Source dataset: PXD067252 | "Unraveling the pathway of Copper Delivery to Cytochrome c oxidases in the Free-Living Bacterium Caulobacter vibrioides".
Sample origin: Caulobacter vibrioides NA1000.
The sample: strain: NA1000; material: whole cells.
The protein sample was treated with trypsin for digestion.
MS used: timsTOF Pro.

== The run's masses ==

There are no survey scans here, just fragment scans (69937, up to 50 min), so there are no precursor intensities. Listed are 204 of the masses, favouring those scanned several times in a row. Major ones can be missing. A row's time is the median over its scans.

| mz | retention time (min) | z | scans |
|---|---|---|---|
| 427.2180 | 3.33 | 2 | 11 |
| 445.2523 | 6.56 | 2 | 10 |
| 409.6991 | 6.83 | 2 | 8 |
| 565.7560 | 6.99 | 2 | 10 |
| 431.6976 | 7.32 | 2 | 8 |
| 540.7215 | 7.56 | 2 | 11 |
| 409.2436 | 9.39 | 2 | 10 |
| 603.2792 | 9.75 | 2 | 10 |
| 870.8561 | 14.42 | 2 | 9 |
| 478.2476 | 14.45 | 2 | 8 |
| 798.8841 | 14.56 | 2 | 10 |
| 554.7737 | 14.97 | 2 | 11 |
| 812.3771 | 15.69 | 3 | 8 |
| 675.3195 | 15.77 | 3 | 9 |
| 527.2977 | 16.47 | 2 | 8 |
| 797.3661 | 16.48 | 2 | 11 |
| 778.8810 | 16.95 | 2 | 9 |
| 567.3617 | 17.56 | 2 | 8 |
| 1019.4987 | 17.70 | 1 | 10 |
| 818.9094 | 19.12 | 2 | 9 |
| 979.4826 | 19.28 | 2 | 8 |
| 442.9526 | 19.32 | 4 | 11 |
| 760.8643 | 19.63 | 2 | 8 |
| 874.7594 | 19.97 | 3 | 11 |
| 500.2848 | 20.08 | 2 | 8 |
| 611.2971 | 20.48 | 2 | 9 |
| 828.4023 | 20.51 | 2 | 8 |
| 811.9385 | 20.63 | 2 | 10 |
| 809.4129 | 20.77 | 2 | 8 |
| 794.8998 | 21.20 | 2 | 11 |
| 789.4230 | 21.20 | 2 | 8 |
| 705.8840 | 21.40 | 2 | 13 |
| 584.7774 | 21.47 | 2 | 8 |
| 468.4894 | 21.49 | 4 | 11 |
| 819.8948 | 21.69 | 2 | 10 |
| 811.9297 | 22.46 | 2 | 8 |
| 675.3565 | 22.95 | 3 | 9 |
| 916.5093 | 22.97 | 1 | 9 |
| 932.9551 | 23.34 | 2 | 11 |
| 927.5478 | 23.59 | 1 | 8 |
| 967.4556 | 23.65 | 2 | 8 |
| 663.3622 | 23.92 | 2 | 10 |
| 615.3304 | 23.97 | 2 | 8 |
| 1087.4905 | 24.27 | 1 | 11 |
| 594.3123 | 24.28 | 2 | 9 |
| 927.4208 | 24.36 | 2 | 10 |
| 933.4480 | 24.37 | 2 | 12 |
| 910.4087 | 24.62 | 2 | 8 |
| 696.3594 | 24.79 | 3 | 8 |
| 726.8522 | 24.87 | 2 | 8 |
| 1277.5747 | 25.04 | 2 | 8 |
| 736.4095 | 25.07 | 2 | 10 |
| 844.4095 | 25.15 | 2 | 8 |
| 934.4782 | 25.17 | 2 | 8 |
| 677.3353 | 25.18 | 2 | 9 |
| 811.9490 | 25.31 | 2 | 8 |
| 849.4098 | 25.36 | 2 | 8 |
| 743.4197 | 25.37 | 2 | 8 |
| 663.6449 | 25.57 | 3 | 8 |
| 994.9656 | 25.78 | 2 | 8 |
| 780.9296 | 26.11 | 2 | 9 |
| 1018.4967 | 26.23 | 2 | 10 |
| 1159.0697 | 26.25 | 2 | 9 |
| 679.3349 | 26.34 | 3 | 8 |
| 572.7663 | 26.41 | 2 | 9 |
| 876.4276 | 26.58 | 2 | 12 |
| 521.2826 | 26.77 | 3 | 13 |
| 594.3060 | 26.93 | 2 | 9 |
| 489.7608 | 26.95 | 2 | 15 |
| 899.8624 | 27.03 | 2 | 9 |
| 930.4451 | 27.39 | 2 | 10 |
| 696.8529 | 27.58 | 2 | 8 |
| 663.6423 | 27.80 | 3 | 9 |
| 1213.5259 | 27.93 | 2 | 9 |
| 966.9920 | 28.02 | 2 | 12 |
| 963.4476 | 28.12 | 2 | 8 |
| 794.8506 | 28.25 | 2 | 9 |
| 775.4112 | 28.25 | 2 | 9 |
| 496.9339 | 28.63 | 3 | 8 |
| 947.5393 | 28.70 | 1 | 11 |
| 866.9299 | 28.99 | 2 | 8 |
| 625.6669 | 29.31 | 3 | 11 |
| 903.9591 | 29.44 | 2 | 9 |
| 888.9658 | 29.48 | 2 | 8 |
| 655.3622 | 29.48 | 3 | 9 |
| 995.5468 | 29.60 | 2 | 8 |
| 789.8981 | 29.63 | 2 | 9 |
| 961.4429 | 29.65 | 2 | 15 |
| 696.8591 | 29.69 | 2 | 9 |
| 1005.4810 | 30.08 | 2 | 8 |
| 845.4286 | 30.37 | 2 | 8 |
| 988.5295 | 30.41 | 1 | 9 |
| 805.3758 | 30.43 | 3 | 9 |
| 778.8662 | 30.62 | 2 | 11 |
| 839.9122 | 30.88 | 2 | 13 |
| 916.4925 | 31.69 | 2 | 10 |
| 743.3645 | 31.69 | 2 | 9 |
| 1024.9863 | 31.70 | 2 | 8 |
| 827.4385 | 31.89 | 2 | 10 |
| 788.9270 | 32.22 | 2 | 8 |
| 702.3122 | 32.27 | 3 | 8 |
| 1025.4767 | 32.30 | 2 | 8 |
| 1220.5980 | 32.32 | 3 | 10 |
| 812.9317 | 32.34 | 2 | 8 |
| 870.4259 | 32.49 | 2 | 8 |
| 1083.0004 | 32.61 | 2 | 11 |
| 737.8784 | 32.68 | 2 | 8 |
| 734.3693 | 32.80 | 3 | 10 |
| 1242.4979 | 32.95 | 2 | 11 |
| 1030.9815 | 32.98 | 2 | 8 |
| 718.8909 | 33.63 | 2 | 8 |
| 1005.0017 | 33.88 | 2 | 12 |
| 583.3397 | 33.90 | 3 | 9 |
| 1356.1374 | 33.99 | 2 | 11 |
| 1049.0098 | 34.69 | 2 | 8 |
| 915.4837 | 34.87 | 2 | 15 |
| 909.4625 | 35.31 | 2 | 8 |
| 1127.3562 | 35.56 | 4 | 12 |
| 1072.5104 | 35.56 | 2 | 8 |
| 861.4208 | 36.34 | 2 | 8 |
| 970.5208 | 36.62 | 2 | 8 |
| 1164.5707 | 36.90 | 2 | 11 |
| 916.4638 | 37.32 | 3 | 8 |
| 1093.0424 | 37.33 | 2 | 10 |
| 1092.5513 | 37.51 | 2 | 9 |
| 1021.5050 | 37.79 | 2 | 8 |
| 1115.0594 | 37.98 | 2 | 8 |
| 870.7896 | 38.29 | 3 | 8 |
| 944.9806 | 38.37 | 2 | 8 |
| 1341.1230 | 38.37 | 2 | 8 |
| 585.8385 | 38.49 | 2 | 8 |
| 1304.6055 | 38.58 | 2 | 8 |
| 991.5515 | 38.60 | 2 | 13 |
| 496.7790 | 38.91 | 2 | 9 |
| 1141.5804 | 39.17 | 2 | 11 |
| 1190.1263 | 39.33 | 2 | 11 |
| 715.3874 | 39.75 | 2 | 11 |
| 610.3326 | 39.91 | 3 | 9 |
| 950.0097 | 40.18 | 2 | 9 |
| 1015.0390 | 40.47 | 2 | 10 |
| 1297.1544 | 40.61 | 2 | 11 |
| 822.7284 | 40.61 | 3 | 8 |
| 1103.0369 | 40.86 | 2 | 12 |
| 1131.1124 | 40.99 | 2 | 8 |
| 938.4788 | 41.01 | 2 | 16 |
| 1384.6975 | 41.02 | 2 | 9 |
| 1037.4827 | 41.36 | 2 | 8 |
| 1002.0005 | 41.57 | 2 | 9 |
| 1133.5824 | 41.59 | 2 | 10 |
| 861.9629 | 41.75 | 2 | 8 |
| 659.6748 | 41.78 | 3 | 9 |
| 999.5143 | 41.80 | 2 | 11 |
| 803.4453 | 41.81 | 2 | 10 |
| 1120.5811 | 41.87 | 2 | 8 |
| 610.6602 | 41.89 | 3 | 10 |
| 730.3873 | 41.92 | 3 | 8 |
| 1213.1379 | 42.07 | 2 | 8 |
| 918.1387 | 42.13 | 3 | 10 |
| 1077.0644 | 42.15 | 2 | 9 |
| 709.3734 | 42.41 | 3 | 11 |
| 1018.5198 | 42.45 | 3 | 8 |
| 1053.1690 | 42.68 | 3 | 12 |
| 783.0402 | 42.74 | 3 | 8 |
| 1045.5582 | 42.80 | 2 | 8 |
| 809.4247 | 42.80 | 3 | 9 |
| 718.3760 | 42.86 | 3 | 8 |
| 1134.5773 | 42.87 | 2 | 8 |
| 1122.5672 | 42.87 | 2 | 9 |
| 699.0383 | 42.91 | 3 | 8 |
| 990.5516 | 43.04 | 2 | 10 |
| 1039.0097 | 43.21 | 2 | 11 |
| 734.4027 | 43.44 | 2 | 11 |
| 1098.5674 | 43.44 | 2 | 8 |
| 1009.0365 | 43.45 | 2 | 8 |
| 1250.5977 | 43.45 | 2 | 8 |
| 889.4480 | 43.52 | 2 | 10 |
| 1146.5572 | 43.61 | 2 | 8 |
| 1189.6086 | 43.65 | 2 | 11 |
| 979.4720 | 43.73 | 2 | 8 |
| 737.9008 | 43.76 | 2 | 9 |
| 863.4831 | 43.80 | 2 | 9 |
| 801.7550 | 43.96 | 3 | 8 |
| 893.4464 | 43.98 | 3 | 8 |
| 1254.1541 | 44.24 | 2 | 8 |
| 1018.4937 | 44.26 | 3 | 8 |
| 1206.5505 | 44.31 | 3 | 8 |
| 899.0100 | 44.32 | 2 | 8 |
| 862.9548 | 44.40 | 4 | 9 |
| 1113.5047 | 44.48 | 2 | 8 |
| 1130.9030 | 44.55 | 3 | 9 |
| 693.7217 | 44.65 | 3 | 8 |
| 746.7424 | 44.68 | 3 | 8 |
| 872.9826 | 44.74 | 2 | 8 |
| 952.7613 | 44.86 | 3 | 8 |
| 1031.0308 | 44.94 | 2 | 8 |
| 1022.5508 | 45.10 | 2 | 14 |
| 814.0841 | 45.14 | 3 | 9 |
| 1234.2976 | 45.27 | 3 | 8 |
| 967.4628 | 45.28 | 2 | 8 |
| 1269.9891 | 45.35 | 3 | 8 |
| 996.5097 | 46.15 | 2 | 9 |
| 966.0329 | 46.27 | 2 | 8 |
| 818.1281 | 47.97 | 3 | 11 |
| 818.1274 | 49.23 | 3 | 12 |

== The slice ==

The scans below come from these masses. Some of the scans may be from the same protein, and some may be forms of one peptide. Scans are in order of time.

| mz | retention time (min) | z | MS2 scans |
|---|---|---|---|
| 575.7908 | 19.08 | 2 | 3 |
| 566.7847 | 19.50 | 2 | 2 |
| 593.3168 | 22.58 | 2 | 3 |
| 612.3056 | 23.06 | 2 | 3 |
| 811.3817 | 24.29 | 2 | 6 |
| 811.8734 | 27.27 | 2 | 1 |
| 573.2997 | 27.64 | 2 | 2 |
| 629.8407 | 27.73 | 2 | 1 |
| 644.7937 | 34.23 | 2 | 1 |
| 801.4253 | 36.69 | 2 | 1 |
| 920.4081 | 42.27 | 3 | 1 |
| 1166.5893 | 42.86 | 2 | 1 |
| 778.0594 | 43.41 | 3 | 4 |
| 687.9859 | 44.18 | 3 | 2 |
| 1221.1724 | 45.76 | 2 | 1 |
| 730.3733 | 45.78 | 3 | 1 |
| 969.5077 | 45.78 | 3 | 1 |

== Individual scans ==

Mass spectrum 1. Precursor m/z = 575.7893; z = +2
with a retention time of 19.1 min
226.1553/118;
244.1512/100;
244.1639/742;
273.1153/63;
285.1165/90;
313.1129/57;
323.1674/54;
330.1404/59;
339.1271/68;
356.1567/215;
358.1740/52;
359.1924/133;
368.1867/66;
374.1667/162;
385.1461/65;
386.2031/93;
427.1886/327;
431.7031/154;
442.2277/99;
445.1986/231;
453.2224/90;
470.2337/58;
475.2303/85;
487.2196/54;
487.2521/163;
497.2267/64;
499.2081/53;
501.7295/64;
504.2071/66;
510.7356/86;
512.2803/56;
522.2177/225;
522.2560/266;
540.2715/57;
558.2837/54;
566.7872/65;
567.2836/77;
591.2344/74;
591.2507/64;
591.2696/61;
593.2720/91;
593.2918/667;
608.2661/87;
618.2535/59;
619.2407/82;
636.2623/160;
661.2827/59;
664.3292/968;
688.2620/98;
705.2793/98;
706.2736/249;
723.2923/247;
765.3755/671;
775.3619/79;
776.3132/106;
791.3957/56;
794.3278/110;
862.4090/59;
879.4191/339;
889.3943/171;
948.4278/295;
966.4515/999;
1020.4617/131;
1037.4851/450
Matched peaks: 244.1639 -> y(2) +PK; 359.1924 -> y(3) +D; 522.2560 -> y(4) +Y; 593.2918 -> y(5) +A; 664.3292 -> y(6) +A; 765.3755 -> y(7) +T; 879.4191 -> y(8) +N; 966.4515 -> y(9) +S; 1037.4851 -> y(10) +A; 386.2031 -> b(4); 487.2521 -> b(5) +T; 558.2837 -> b(6) +A; 226.1553 -> y(2)-18; 431.7031 -> y(8)-17(2+); 1020.4617 -> y(10)-17; 510.7356 -> y(10)-17(2+); 540.2715 -> b(6)-18; 775.3619 -> b(8)-17; 566.7872 -> p-18(2+); 358.1740 -> int NTAA; 374.1667 -> int ASNT; 567.2836 -> p-18(2+)+i
Interpretation: LASNTAAYDPK (0.99)
Protein: Type I secretion outer membrane protein rsaFb (rsaFb, A0A0H3C7S5)

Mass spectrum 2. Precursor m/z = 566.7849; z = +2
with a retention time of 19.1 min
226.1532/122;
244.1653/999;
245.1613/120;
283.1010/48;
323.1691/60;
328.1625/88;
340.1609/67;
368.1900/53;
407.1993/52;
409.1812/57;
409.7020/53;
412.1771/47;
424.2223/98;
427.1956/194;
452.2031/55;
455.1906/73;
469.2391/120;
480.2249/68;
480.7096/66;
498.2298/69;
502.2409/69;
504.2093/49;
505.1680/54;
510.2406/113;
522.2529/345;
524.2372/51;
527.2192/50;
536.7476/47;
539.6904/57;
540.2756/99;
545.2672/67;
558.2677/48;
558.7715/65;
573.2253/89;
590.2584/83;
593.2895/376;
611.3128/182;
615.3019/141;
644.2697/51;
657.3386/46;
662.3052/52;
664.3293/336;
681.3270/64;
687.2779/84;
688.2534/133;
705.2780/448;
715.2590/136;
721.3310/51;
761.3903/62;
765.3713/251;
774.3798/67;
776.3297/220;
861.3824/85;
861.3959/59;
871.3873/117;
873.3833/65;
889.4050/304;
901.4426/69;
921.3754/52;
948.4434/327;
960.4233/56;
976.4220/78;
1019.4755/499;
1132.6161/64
Against scan 1, this peptide measures about 18.01 Da lighter. Recurring here: that scan's y(2), y(4), y(5), y(6) and y(7). Shifted by that mass: that scan's b(4) to 368.1900, b(5) to 469.2391, b(6) to 540.2756, y(9) to 948.4434, y(10) to 1019.4755.
Matched peaks: 244.1653 -> y(2) +PK; 522.2529 -> y(4) +YD; 593.2895 -> y(5) +A; 664.3293 -> y(6) +A; 765.3713 -> y(7) +T; 948.4434 -> y(9) +S[-18.0106]N; 1019.4755 -> y(10) +A; 510.2406 -> y(10)(2+); 368.1900 -> b(4); 469.2391 -> b(5) +T; 540.2756 -> b(6) +A; 611.3128 -> b(7) +A; 774.3798 -> b(8) +Y; 889.4050 -> b(9) +D; 861.3959 -> y(8)-18; 871.3873 -> b(9)-18; 226.1532 -> a(3); 558.2677 -> p-17(2+); 558.7715 -> p-17(2+)+i
Interpretation: LAS[-18.0106]NTAAYDPK (0.80); else LASNT[-18.0106]AAYDPK (0.05)
The fragments leave the site open.
Protein: Type I secretion outer membrane protein rsaFb (rsaFb, A0A0H3C7S5)

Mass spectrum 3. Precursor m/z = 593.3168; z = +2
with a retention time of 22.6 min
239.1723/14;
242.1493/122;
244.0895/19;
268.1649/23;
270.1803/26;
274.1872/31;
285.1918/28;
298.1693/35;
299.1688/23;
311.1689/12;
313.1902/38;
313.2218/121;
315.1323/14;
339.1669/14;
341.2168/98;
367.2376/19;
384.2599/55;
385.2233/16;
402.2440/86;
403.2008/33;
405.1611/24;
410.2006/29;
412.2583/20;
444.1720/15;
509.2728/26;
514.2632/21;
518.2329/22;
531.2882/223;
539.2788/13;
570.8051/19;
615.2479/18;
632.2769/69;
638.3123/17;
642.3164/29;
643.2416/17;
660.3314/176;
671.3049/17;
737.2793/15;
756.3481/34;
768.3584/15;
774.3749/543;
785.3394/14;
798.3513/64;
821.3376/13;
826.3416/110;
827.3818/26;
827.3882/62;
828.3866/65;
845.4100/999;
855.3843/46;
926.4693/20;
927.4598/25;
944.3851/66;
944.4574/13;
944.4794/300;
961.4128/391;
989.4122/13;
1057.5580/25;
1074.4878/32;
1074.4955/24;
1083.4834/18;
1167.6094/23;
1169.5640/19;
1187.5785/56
Matched peaks: 274.1872 -> y(2) +VR; 402.2440 -> y(3) +Q; 531.2882 -> y(4) +E; 660.3314 -> y(5) +E; 774.3749 -> y(6) +N; 845.4100 -> y(7) +A; 944.4794 -> y(8) +V; 1057.5580 -> y(9) +L; 242.1493 -> b(3) +AGL; 341.2168 -> b(4) +V; 412.2583 -> b(5) +A; 385.2233 -> y(3)-17; 514.2632 -> y(4)-17; 642.3164 -> y(5)-18; 828.3866 -> y(7)-17; 926.4693 -> y(8)-18; 927.4598 -> y(8)-17; 509.2728 -> b(6)-17; 638.3123 -> b(7)-17; 313.2218 -> a(4); 384.2599 -> a(5); 270.1803 -> int GLV; 315.1323 -> int ANE; 444.1720 -> int ANEE
Interpretation: AGLVANEEQVR (0.99)
Protein: Type I secretion outer membrane protein rsaFb (rsaFb, A0A0H3C7S5)

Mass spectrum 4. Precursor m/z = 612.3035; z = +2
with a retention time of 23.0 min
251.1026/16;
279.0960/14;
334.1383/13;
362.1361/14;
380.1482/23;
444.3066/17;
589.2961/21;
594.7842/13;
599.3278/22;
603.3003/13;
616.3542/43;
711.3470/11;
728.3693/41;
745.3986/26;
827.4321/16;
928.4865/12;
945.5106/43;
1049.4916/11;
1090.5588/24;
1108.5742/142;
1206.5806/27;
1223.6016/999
Matched peaks: 444.3066 -> y(3) +LRR; 616.3542 -> y(5) +GD; 745.3986 -> y(6) +E; 945.5106 -> y(8) +TV; 1108.5742 -> y(9) +Y; 279.0960 -> b(2) +DY; 380.1482 -> b(3) +T; 1049.4916 -> b(9); 599.3278 -> y(5)-17; 728.3693 -> y(6)-17; 827.4321 -> y(7)-17; 928.4865 -> y(8)-17; 1090.5588 -> y(9)-18; 362.1361 -> b(3)-18; 251.1026 -> a(2); 603.3003 -> p-18(2+); 1223.6016 -> p
Interpretation: DYTVEGDLRR (0.99)
Protein: Small ribosomal subunit protein uS13 (rpsM, B8H4F6)

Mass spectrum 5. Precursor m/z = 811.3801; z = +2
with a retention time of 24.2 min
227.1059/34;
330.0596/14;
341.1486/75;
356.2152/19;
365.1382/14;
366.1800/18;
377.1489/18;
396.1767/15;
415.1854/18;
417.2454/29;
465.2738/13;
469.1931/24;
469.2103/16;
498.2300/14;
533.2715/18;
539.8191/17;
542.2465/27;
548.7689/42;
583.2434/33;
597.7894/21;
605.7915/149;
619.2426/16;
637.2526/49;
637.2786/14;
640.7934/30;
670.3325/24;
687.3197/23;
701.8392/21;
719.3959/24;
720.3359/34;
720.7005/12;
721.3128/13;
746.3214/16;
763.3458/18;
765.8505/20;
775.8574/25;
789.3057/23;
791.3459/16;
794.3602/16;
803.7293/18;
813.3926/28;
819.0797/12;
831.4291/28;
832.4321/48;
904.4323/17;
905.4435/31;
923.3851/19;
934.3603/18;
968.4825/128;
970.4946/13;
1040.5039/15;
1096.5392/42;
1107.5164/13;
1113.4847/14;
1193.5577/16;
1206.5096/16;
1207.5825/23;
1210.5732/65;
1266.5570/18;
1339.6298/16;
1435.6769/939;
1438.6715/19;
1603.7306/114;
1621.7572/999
Matched peaks: 417.2454 -> y(3) +LER; 831.4291 -> y(7); 968.4825 -> y(8) +H; 1096.5392 -> y(10) +GA; 548.7689 -> y(10)(2+); 1210.5732 -> y(11) +N; 605.7915 -> y(11)(2+); 1339.6298 -> y(12) +E; 583.2434 -> b(6); 791.3459 -> b(8) +AH; 396.1767 -> b(8)(2+); 904.4323 -> b(9) +L; 1193.5577 -> y(11)-17; 637.2526 -> b(7)-17; 763.3458 -> a(8); 1621.7572 -> p
Interpretation: GQPENGAHLADDLER (0.99)
Protein: Omega-aminotransferase (aptA, Q9A3Q9)

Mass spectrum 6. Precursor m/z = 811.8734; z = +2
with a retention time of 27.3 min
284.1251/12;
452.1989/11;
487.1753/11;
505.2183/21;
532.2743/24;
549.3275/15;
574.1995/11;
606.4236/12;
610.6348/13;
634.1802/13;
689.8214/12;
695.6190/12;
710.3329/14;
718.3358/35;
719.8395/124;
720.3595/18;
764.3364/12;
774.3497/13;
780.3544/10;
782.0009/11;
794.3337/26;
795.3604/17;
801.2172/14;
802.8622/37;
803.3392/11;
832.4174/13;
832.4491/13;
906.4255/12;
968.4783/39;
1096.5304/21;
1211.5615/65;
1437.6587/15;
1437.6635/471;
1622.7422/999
Against scan 5, the neutral mass is about 0.99 Da heavier. Recurring here: that scan's y(8) and y(10). Moved by the same mass: scan 5's y(11) to 1211.5615.
Matched peaks: 532.2743 -> y(4); 718.3358 -> y(6) +AD; 968.4783 -> y(8) +HL; 1096.5304 -> y(10) +GA; 1211.5615 -> y(11) +N[+0.9840]; 1437.6587 -> y(13) +PE; 710.3329 -> y(13)-18(2+); 774.3497 -> y(14)-18(2+); 802.8622 -> p-18(2+); 1622.7422 -> p
Interpretation: GQPEN[+0.9840]GAHLADDLER (0.85)
Protein: Omega-aminotransferase (aptA, Q9A3Q9)

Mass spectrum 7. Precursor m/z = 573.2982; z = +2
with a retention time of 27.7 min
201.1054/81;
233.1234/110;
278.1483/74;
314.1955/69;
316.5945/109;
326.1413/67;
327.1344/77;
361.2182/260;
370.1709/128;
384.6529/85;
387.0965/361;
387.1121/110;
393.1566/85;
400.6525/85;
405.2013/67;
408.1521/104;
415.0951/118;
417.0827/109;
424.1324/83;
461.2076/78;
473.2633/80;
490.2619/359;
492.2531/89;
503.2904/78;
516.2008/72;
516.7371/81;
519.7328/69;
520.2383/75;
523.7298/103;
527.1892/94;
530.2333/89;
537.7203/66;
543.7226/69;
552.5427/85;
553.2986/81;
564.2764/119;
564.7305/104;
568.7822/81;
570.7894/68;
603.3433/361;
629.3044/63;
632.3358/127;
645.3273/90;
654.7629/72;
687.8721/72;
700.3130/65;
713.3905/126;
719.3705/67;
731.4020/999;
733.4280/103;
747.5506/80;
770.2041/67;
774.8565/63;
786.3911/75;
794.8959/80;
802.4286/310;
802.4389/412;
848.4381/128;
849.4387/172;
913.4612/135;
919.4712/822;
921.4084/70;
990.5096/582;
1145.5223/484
Matched peaks: 361.2182 -> y(3) +VSR; 490.2619 -> y(4) +E; 603.3433 -> y(5) +L; 731.4020 -> y(6) +Q; 802.4389 -> y(7) +A; 713.3905 -> y(6)-18; 326.1413 -> b(4)-18
Interpretation: SGAQAQLEVSR (0.99)
Protein: Type I secretion outer membrane protein rsaFb (rsaFb, A0A0H3C7S5)

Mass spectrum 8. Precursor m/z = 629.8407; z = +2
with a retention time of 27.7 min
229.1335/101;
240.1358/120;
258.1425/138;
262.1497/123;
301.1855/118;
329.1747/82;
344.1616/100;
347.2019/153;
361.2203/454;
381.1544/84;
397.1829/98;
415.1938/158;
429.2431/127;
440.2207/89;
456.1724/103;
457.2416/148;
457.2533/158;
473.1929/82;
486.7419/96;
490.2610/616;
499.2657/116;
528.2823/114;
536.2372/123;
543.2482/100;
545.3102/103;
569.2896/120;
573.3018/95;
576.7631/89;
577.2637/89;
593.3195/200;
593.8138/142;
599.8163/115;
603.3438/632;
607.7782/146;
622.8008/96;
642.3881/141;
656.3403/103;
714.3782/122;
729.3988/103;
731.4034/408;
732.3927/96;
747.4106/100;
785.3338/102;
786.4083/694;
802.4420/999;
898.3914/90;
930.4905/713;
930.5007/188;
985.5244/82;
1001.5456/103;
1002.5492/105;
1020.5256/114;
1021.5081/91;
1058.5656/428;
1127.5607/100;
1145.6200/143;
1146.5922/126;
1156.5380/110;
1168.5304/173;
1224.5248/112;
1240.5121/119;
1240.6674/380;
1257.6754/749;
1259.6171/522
Against scan 7, this peptide measures about 113.09 Da heavier. Recurring here: scan 7's y(3), y(4), y(5), y(6) and y(7).
Matched peaks: 262.1497 -> y(2) +SR; 361.2203 -> y(3) +V; 490.2610 -> y(4) +E; 603.3438 -> y(5) +L; 731.4034 -> y(6) +Q; 802.4420 -> y(7) +A; 930.5007 -> y(8) +Q; 1001.5456 -> y(9) +A; 1058.5656 -> y(10) +G; 573.3018 -> y(11)(2+) +S; 258.1425 -> b(3) +LSG; 457.2416 -> b(5) +AQ; 528.2823 -> b(6) +A; 656.3403 -> b(7) +Q; 714.3782 -> y(6)-17; 1127.5607 -> y(11)-18; 240.1358 -> b(3)-18; 440.2207 -> b(5)-17; 429.2431 -> a(5); 1002.5492 -> y(9)+i
Interpretation: LSGAQAQLEVSR (0.99)
Protein: Type I secretion outer membrane protein rsaFb (rsaFb, A0A0H3C7S5)

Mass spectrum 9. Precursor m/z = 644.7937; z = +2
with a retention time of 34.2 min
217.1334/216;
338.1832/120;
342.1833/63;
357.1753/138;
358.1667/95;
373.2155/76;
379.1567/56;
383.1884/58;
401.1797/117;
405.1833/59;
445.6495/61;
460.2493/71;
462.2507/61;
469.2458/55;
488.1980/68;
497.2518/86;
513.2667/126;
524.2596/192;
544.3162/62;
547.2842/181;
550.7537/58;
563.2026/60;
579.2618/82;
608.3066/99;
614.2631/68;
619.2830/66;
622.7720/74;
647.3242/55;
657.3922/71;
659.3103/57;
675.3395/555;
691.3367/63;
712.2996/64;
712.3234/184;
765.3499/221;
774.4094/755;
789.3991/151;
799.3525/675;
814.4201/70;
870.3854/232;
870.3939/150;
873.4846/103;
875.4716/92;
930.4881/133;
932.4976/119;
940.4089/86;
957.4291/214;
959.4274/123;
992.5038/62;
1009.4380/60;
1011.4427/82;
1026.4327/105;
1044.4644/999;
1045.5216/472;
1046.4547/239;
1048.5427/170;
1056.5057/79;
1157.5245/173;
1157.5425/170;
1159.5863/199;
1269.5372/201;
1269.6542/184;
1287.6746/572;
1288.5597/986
Matched peaks: 338.1832 -> y(2) +YR; 524.2596 -> y(3) +W; 712.3234 -> y(5) +GM; 799.3525 -> y(6) +S; 870.3939 -> y(7) +A; 957.4291 -> y(8) +S; 1044.4644 -> y(9) +S; 1157.5425 -> y(10) +L; 940.4089 -> y(8)-17; 1026.4327 -> y(9)-18; 401.1797 -> b(4)-18; 217.1334 -> a(2)
Interpretation: MLSSASGMWYR (0.99)
Protein: Omega-aminotransferase (aptA, Q9A3Q9)

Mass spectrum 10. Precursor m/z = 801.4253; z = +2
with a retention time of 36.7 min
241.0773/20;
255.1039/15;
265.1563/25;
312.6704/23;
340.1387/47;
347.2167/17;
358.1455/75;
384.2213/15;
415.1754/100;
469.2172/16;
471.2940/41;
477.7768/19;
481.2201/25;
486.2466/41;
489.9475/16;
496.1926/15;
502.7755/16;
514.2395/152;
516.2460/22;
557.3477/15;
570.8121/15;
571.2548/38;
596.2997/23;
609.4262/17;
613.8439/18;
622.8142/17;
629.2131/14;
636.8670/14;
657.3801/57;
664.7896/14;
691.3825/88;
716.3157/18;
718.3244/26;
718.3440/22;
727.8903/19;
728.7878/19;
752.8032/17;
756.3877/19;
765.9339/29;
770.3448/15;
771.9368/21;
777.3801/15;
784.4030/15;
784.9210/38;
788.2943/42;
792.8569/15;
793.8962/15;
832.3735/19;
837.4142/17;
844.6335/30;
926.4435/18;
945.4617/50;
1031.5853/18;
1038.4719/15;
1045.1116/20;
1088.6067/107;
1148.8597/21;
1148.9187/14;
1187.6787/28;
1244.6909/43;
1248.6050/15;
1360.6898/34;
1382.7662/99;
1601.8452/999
Matched peaks: 471.2940 -> y(5); 657.3801 -> y(7) +SV; 1031.5853 -> y(11); 1088.6067 -> y(12) +G; 1187.6787 -> y(13) +V; 1244.6909 -> y(14) +G; 691.3825 -> y(15)(2+) +H; 358.1455 -> b(3) +GYH; 415.1754 -> b(4) +G; 514.2395 -> b(5) +V; 571.2548 -> b(6) +G; 718.3244 -> b(7) +F; 832.3735 -> b(9) +GG; 945.4617 -> b(10) +I; 613.8439 -> y(14)-18(2+); 340.1387 -> b(3)-18; 486.2466 -> a(5); 1601.8452 -> p
Interpretation: GYHGVGFGGISVGGIPK (0.99)
Protein: Omega-aminotransferase (aptA, Q9A3Q9)

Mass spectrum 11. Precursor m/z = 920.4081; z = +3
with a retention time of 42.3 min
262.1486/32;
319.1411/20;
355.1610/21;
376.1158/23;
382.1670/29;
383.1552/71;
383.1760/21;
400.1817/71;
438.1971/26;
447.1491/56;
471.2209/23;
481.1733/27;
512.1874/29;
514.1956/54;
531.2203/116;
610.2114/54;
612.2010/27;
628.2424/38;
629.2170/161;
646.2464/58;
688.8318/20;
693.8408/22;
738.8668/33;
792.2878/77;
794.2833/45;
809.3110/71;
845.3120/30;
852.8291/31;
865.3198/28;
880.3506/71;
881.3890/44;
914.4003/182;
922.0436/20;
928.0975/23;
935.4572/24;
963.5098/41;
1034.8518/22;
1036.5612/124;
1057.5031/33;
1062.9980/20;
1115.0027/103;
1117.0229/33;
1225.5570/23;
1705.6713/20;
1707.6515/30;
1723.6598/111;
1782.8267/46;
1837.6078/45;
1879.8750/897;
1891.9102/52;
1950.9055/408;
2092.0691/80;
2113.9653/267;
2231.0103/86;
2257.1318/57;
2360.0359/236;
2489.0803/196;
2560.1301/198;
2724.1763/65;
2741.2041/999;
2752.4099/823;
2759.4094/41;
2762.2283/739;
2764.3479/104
Matched peaks: 262.1486 -> y(2) +SR; 1036.5612 -> y(9); 1782.8267 -> y(15); 1879.8750 -> y(16) +P; 1950.9055 -> y(17) +A; 2113.9653 -> y(18) +Y; 1057.5031 -> y(18)(2+); 1115.0027 -> y(19)(2+) +D; 2360.0359 -> y(20) +M; 2489.0803 -> y(21) +E; 2560.1301 -> y(22) +A; 400.1817 -> b(4); 531.2203 -> b(5) +M; 646.2464 -> b(6) +D; 809.3110 -> b(7) +Y; 880.3506 -> b(8) +A; 1723.6598 -> b(15); 382.1670 -> b(4)-18; 383.1552 -> b(4)-17; 514.1956 -> b(5)-17; 628.2424 -> b(6)-18; 629.2170 -> b(6)-17; 792.2878 -> b(7)-17; 1705.6713 -> b(15)-18; 914.4003 -> p-18(3+); 376.1158 -> int EMD; 481.1733 -> int MDYA
Interpretation: QAAEMDYAPC[+57.0215]FNMGHPLAFQFASR (0.90)
Protein: Omega-aminotransferase (aptA, Q9A3Q9)

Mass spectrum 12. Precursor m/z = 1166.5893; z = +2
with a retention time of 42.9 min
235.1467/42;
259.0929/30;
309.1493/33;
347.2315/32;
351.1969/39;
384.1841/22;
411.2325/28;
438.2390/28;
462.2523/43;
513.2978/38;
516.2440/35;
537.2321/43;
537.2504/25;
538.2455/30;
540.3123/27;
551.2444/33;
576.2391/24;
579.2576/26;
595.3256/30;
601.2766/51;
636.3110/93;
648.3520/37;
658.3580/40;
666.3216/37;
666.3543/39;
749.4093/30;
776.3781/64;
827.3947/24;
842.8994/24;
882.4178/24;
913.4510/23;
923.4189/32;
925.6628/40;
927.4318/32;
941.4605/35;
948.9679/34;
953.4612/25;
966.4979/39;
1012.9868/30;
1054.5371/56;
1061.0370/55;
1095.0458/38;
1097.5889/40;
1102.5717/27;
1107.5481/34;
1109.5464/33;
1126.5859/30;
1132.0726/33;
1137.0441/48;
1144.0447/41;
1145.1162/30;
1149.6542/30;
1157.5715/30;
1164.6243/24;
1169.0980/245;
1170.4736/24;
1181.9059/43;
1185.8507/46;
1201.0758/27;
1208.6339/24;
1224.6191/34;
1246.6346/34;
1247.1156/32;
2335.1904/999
Matched peaks: 347.2315 -> y(3) +LSK; 462.2523 -> y(4) +D; 648.3520 -> y(6) +SV; 749.4093 -> y(7) +T; 537.2504 -> b(5); 636.3110 -> b(6) +V; 923.4189 -> b(9) +GTE; 842.8994 -> b(16)(2+); 776.3781 -> b(8)-18; 927.4318 -> b(18)-17(2+); 1157.5715 -> p-18(2+)
Interpretation: AQAEHVGTEFVSDIVTSVDLSK (0.90)
Protein: Thioredoxin reductase (CCNA_02964, A0A0H3CAF0)

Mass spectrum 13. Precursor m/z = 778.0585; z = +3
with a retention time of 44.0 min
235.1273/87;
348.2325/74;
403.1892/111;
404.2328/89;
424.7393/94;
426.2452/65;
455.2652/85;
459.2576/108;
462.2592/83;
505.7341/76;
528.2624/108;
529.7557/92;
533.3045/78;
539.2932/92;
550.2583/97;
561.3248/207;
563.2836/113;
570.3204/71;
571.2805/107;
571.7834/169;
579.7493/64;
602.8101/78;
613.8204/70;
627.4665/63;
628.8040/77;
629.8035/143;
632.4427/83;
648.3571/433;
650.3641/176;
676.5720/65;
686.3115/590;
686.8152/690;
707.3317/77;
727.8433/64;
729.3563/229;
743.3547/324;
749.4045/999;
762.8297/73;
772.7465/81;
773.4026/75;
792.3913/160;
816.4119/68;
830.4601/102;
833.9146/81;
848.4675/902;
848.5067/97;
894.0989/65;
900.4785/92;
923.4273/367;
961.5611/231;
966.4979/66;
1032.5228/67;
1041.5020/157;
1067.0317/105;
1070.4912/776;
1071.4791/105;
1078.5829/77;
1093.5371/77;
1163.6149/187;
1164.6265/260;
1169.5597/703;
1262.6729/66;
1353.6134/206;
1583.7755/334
The same neutral mass as scan 12, in a different charge state. Shared peaks include scan 12's b(9), y(4), y(6) and y(7).
Matched peaks: 462.2592 -> y(4); 561.3248 -> y(5) +V; 648.3571 -> y(6) +S; 749.4045 -> y(7) +T; 848.4675 -> y(8) +V; 424.7393 -> y(8)(2+); 961.5611 -> y(9) +I; 1163.6149 -> y(11) +SD; 1262.6729 -> y(12) +V; 1067.0317 -> y(20)(2+); 923.4273 -> b(9); 1070.4912 -> b(10) +F; 1169.5597 -> b(11) +V; 628.8040 -> b(12)(2+) +S; 686.3115 -> b(13)(2+) +D; 1583.7755 -> b(15) +IV; 792.3913 -> b(15)(2+); 1093.5371 -> b(21)(2+); 830.4601 -> y(8)-18; 1353.6134 -> b(13)-18; 833.9146 -> b(16)-18(2+); 1041.5020 -> b(20)-17(2+); 686.8152 -> b(13)(2+)+i; 1164.6265 -> y(11)+i
Interpretation: AQAEHVGTEFVSDIVTSVDLSK (0.99)
Protein: Thioredoxin reductase (CCNA_02964, A0A0H3CAF0)

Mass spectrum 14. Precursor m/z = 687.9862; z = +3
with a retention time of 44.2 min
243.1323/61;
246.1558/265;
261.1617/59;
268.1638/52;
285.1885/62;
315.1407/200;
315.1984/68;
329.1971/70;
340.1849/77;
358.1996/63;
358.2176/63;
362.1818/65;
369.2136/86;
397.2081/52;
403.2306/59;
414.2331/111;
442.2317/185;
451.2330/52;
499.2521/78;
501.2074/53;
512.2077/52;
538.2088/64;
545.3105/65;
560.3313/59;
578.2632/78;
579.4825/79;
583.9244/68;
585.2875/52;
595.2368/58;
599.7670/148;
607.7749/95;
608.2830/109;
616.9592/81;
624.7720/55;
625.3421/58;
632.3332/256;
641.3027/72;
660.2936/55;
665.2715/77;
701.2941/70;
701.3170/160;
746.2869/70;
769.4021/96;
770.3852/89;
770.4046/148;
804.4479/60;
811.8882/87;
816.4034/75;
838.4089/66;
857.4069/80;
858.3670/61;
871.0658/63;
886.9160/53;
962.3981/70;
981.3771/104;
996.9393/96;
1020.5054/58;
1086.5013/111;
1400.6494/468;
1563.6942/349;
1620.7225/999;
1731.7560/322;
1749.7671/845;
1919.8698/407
Matched peaks: 246.1558 -> y(2) +AR; 545.3105 -> y(5) +LAD; 632.3332 -> y(6) +S; 769.4021 -> y(7) +H; 1086.5013 -> y(10) +DAM; 607.7749 -> y(11)(2+) +Q; 1400.6494 -> y(12) +W; 1563.6942 -> y(13) +Y; 1620.7225 -> y(14) +G; 1749.7671 -> y(15) +E; 1919.8698 -> y(17) +GL; 442.2317 -> b(5); 499.2521 -> b(6) +G; 1731.7560 -> y(15)-18; 414.2331 -> a(5); 243.1323 -> int LE; 501.2074 -> int WQDA
Interpretation: AAGLEGYWQDAMHSLADAR (0.99)
Protein: Omega-aminotransferase (aptA, Q9A3Q9)

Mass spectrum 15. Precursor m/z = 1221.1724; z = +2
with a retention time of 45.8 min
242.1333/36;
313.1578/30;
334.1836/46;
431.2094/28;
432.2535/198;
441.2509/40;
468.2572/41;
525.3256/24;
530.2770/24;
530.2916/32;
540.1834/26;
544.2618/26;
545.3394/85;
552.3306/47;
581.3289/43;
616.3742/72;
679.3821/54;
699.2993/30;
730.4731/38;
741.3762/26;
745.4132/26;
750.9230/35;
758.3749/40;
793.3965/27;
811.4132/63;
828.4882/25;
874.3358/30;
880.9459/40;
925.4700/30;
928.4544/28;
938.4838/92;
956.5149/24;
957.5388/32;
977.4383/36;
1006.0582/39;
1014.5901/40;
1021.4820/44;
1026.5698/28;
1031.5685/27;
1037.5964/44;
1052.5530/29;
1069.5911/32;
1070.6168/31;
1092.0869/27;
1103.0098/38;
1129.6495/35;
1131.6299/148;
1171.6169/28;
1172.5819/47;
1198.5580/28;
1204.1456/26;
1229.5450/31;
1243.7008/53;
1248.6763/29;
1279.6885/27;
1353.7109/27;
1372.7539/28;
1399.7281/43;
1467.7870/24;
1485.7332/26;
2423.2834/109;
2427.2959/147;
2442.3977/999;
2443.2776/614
Matched peaks: 432.2535 -> y(4); 545.3394 -> y(5) +L; 616.3742 -> y(6) +A; 1243.7008 -> y(12); 1372.7539 -> y(13) +E; 1006.0582 -> y(19)(2+); 431.2094 -> b(4); 530.2770 -> b(5) +V; 956.5149 -> b(9); 1069.5911 -> b(10) +L; 1026.5698 -> y(10)-17; 811.4132 -> b(8)-17; 938.4838 -> b(9)-18; 1052.5530 -> b(10)-17
Interpretation: TTLDVLNAQLELSNAELALVSAR (0.90)
Protein: Type I secretion outer membrane protein rsaFb (rsaFb, A0A0H3C7S5)

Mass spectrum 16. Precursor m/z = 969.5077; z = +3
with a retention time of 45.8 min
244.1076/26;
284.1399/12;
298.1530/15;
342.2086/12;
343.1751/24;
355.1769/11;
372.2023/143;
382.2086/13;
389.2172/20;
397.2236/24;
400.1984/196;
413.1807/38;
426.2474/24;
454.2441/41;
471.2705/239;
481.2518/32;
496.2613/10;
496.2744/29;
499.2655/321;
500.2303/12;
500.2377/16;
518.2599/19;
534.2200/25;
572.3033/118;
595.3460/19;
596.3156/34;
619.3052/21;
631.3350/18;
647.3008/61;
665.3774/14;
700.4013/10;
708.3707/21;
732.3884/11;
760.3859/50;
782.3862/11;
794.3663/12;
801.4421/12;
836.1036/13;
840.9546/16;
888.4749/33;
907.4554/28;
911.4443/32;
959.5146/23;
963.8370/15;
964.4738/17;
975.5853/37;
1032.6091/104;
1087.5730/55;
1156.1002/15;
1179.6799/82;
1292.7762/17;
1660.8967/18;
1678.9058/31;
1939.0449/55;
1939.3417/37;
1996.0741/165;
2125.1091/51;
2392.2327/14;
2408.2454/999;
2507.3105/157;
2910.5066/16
Matched peaks: 572.3033 -> y(6); 700.4013 -> y(7) +K; 801.4421 -> y(8) +T; 888.4749 -> y(9) +S; 959.5146 -> y(10) +A; 1087.5730 -> y(12) +GA; 1996.0741 -> y(21); 2125.1091 -> y(22) +E; 1156.1002 -> y(23)(2+) +W; 2408.2454 -> y(24) +P; 2507.3105 -> y(25) +V; 400.1984 -> b(4); 499.2655 -> b(5) +V; 596.3156 -> b(6) +P; 911.4443 -> b(8) +WE; 481.2518 -> b(5)-18; 372.2023 -> a(4); 471.2705 -> a(5); 963.8370 -> p-17(3+); 244.1076 -> int GW; 284.1399 -> int PW; 343.1751 -> int VGW; 413.1807 -> int PWE; 708.3707 -> int PWEPVV
Interpretation: GVGWVPWEPVVQAIDSVGAASTKPPSGSK (0.90)
Protein: Type I secretion outer membrane protein rsaFb (rsaFb, A0A0H3C7S5)

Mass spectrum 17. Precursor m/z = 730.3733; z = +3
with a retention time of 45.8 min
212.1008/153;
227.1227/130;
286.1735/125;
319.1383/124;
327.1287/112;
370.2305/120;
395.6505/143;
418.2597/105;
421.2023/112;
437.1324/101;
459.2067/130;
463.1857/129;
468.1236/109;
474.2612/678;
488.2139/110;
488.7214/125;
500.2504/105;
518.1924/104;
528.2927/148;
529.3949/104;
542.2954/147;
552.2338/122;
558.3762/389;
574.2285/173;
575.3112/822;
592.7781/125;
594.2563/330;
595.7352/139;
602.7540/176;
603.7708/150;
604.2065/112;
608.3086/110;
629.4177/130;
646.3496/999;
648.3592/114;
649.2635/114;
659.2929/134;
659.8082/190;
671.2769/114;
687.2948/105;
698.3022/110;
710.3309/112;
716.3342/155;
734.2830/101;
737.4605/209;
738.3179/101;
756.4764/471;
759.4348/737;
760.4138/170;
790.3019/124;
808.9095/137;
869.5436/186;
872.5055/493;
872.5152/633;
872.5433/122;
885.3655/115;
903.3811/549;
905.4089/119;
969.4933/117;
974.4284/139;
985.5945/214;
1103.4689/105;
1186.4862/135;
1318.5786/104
Matched peaks: 474.2612 -> y(5); 575.3112 -> y(6) +T; 646.3496 -> y(7) +A; 759.4348 -> y(8) +I; 872.5152 -> y(9) +I; 985.5945 -> y(10) +I; 790.3019 -> b(7); 903.3811 -> b(8) +I; 974.4284 -> b(9) +A; 1103.4689 -> b(10) +E; 885.3655 -> b(8)-18; 1186.4862 -> b(11)-18; 286.1735 -> int IAT; 500.2504 -> int WIAE
Interpretation: TDSGQDWIAETIIIATGAQAK (0.99)
Protein: Thioredoxin reductase (CCNA_02964, A0A0H3CAF0)

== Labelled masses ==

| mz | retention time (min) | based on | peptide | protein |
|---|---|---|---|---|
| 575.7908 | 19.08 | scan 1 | LASNTAAYDPK | rsaFb |
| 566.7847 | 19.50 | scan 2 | LAS[-18.0106]NTAAYDPK (site uncertain) | rsaFb |
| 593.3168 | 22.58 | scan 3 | AGLVANEEQVR | rsaFb |
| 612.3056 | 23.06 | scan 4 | DYTVEGDLRR | rpsM |
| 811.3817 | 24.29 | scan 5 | GQPENGAHLADDLER | aptA |
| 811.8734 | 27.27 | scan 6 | GQPEN[+0.9840]GAHLADDLER | aptA |
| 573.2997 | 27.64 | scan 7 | SGAQAQLEVSR | rsaFb |
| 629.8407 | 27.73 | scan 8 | LSGAQAQLEVSR | rsaFb |
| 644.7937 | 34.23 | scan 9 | MLSSASGMWYR | aptA |
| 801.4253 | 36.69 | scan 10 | GYHGVGFGGISVGGIPK | aptA |
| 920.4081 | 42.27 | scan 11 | QAAEMDYAPC[+57.0215]FNMGHPLAFQFASR | aptA |
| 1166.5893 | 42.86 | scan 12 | AQAEHVGTEFVSDIVTSVDLSK | Thioredoxin reductase (A0A0H3CAF0) |
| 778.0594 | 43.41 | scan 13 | AQAEHVGTEFVSDIVTSVDLSK | Thioredoxin reductase (A0A0H3CAF0) |
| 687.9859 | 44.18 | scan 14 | AAGLEGYWQDAMHSLADAR | aptA |
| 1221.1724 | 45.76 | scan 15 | TTLDVLNAQLELSNAELALVSAR | rsaFb |
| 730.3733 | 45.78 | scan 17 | TDSGQDWIAETIIIATGAQAK | Thioredoxin reductase (A0A0H3CAF0) |
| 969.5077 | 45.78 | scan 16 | GVGWVPWEPVVQAIDSVGAASTKPPSGSK | rsaFb |

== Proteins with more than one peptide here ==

- Scans 1, 2, 3, 7, 8, 15 and 16: 6 peptides of Type I secretion outer membrane protein rsaFb (rsaFb, A0A0H3C7S5). These scans cover residues 201-212, 363-373, 392-414, 436-446 and 455-483 of its 483 residues.
- Scans 5, 6, 9, 10, 11 and 14: 5 peptides of Omega-aminotransferase (aptA, Q9A3Q9). These scans cover residues 28-38, 71-94, 144-160, 189-203 and 345-363 of its 439 residues.
- Scans 12, 13 and 17: 2 peptides of Thioredoxin reductase (CCNA_02964, A0A0H3CAF0). These scans cover residues 73-94 and 101-121 of its 335 residues.